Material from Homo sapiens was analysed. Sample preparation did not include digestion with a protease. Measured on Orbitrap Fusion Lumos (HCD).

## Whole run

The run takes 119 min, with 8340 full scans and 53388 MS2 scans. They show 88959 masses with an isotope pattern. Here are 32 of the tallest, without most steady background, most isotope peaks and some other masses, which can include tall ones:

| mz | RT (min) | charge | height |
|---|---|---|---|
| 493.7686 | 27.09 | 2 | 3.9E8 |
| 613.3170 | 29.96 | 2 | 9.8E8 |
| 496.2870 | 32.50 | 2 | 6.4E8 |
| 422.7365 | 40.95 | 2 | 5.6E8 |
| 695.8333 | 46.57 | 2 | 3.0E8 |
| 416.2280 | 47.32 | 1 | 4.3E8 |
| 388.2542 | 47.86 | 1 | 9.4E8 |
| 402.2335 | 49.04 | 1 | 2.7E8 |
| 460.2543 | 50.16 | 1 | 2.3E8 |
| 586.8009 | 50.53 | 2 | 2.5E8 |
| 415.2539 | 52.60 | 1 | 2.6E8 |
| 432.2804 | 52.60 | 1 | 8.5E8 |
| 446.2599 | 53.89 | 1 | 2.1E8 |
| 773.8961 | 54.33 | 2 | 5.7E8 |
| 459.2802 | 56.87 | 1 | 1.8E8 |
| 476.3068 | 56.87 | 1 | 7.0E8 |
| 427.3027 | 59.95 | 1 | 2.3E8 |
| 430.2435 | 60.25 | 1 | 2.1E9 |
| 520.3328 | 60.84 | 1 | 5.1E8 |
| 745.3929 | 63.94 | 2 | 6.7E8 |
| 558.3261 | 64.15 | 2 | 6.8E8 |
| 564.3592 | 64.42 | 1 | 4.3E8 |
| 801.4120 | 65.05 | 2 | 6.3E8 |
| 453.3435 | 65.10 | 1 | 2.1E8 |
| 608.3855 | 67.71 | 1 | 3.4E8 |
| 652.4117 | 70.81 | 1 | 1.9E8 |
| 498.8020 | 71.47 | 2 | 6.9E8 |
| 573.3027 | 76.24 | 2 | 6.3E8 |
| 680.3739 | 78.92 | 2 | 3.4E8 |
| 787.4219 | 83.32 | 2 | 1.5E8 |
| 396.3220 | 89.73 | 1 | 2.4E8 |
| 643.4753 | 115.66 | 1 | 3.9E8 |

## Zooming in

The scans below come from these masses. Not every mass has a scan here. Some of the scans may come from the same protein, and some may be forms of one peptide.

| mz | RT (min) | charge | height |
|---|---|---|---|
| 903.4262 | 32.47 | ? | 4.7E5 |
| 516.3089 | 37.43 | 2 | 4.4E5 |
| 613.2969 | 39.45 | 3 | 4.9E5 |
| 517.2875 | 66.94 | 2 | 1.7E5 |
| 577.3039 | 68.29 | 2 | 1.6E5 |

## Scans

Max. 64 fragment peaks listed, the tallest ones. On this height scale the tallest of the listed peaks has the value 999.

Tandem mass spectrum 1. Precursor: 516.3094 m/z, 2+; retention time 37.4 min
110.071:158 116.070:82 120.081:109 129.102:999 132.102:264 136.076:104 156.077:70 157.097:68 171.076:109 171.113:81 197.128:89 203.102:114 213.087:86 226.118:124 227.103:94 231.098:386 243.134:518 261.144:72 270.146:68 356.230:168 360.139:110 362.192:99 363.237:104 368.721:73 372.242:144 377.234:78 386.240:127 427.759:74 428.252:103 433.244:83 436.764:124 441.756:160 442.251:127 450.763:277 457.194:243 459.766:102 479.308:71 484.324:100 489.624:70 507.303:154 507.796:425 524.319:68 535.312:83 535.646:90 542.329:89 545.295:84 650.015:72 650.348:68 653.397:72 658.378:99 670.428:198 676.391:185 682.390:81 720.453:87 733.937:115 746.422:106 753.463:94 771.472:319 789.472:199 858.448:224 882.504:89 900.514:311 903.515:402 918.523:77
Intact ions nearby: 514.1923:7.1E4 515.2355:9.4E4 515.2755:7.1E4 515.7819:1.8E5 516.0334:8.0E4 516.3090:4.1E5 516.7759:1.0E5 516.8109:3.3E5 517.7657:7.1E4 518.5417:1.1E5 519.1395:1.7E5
Peaks accounted for: {"y(1) +L": 132.102, "y(2) +E": 261.144, "y(3) +T": 362.192, "y(6) +KSV": 676.391, "y(7) +I": 789.472, "y(8) +N": 903.515, "b(3) +KNI": 356.230, "b(4) +K": 484.324, "b(6) +SV": 670.428, "b(7) +T": 771.472, "b(7)++": 386.240, "b(8) +E": 900.514, "b(8)++": 450.763, "y(2)-H2O": 243.134, "y(6)-H2O": 658.378, "b(2)-NH3": 226.118, "b(6)-NH3": 653.397, "b(7)-H2O": 753.463, "b(7)-H2O++": 377.234, "b(8)-H2O": 882.504, "b(8)-H2O++": 441.756, "b(8)-NH3++": 442.251, "precursor-H2O++": 507.303, "precursor-NH3++": 507.796, "internal-TE-CO": 203.102, "internal-TE-H2O": 213.087, "internal-TE": 231.098}
Proposed sequence: KNIKSVTEL, probability 99%
From: Fatty acid-binding protein, liver (FABP1, P07148)

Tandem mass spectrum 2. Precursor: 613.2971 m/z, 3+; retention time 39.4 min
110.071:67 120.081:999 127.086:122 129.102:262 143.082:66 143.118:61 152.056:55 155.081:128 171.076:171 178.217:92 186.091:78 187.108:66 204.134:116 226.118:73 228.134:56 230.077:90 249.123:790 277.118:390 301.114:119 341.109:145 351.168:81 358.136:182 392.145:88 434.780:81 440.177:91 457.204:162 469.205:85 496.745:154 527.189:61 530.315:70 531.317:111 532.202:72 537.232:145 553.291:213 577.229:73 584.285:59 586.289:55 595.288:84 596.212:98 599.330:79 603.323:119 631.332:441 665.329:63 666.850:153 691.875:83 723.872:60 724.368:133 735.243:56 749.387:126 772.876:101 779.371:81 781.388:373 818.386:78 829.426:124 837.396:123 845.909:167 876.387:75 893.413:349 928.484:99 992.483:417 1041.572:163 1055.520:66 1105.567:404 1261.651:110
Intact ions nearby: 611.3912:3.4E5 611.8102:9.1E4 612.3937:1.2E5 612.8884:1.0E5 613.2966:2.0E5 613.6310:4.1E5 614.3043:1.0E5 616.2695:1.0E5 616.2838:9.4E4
Peaks accounted for: {"y(2) +KG": 204.134, "y(3) +M[+15.9949]": 351.168, "y(5) +GE": 537.232, "y(6) +K": 665.329, "y(7) +N": 779.371, "y(8) +N": 893.413, "y(9) +V": 992.483, "y(9)++": 496.745, "y(10) +I": 1105.567, "y(10)++": 553.291, "y(12) +GV": 1261.651, "y(12)++": 631.332, "y(13)++ +A": 666.850, "y(14)++ +N": 723.872, "y(15)++ +D": 781.388, "y(16)++ +E": 845.909, "b(2) +FE": 277.118, "b(3) +D": 392.145, "b(5) +NA": 577.229, "y(2)-NH3": 187.108, "y(8)-NH3": 876.387, "y(9)-CH4SO": 928.484, "y(10)-CH4SO": 1041.572, "y(12)-CH4SO++": 599.330, "y(14)-CH4SO++": 691.875, "y(15)-CH4SO++": 749.387, "y(15)-NH3++": 772.876, "y(16)-NH3++": 837.396, "a(2)": 249.123, "internal-AGV": 228.134, "internal-DN": 230.077, "internal-DNA": 301.114, "internal-DNAG": 358.136, "immonium F": 120.081}
Proposed sequence: FEDNAGVIVNNKGEM[+15.9949]KG, probability 99%
From: Large ribosomal subunit protein uL14 (RPL23, P62829)

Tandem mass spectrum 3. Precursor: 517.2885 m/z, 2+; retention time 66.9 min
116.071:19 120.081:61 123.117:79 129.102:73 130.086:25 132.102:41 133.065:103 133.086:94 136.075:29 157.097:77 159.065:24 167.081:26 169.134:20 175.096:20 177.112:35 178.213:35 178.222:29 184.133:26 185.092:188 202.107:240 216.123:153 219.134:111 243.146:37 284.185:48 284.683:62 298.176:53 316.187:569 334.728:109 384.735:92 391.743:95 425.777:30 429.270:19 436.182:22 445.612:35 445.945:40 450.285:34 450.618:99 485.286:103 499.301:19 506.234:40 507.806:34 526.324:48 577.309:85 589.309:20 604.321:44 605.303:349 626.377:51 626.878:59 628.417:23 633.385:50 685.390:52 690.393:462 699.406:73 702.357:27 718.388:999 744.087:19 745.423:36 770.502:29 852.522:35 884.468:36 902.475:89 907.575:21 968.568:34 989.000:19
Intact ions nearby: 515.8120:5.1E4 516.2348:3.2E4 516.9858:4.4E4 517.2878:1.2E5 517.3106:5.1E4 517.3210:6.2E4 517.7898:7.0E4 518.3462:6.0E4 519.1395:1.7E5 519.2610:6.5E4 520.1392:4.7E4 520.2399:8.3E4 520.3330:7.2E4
Peaks accounted for: {"y(1) +L": 132.102, "y(2) +S": 219.134, "y(3) +P": 316.187, "y(4) +I": 429.270, "b(4)": 506.234, "b(5) +V": 605.303, "b(6) +I": 718.388, "b(8) +PS": 902.475, "y(3)-H2O": 298.176, "b(8)-H2O": 884.468, "a(5)": 577.309, "a(6)": 690.393, "internal-PS-CO": 157.097, "internal-PS-H2O": 167.081, "internal-PS": 185.092, "immonium Y": 136.075}
Proposed sequence: GREYVIPSL, probability 99%
From: Protein FAM8A1 (FAM8A1, Q9UBU6)

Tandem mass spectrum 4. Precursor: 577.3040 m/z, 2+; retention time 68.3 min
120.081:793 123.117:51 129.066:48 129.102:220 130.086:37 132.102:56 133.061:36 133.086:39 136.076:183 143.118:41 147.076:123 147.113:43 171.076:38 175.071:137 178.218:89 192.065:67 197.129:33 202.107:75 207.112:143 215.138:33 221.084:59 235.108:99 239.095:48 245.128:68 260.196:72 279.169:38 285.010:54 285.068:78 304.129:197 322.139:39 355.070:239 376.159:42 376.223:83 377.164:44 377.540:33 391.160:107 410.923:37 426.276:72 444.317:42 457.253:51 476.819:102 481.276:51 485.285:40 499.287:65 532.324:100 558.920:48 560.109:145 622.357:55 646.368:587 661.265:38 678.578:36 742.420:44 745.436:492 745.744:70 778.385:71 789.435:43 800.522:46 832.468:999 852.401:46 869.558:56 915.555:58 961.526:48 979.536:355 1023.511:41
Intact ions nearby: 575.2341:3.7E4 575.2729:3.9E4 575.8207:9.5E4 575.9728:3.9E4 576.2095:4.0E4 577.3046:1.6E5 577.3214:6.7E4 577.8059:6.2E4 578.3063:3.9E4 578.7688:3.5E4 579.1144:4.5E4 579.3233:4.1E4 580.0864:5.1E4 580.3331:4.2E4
Peaks accounted for: {"y(1) +L": 132.102, "y(2) +F": 279.169, "y(3) +P": 376.223, "y(4) +R": 532.324, "y(5) +N": 646.368, "y(6) +V": 745.436, "y(7) +S": 832.468, "y(8) +F": 979.536, "b(2) +SS": 175.071, "b(3) +F": 322.139, "b(7)": 778.385, "y(8)-H2O": 961.526, "b(3)-H2O": 304.129, "b(4)-H2O": 391.160, "a(2)": 147.076, "internal-SF-CO": 207.112, "internal-SF": 235.108, "internal-PF": 245.128, "internal-SVNR": 457.253, "immonium F": 120.081}
Proposed sequence: SSFSVNRPFL, probability 99%
From: Alpha-2-antiplasmin (SERPINF2, P08697)

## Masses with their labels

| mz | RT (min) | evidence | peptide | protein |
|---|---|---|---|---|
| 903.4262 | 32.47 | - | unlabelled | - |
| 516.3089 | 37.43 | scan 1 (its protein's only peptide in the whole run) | KNIKSVTEL | FABP1 (rests on one peptide) |
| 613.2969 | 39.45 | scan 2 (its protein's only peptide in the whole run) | FEDNAGVIVNNKGEM[+15.9949]KG | RPL23 (rests on one peptide) |
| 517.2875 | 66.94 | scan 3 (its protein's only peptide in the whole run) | GREYVIPSL | FAM8A1 (rests on one peptide) |
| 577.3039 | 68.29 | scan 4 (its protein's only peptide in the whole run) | SSFSVNRPFL | SERPINF2 (rests on one peptide) |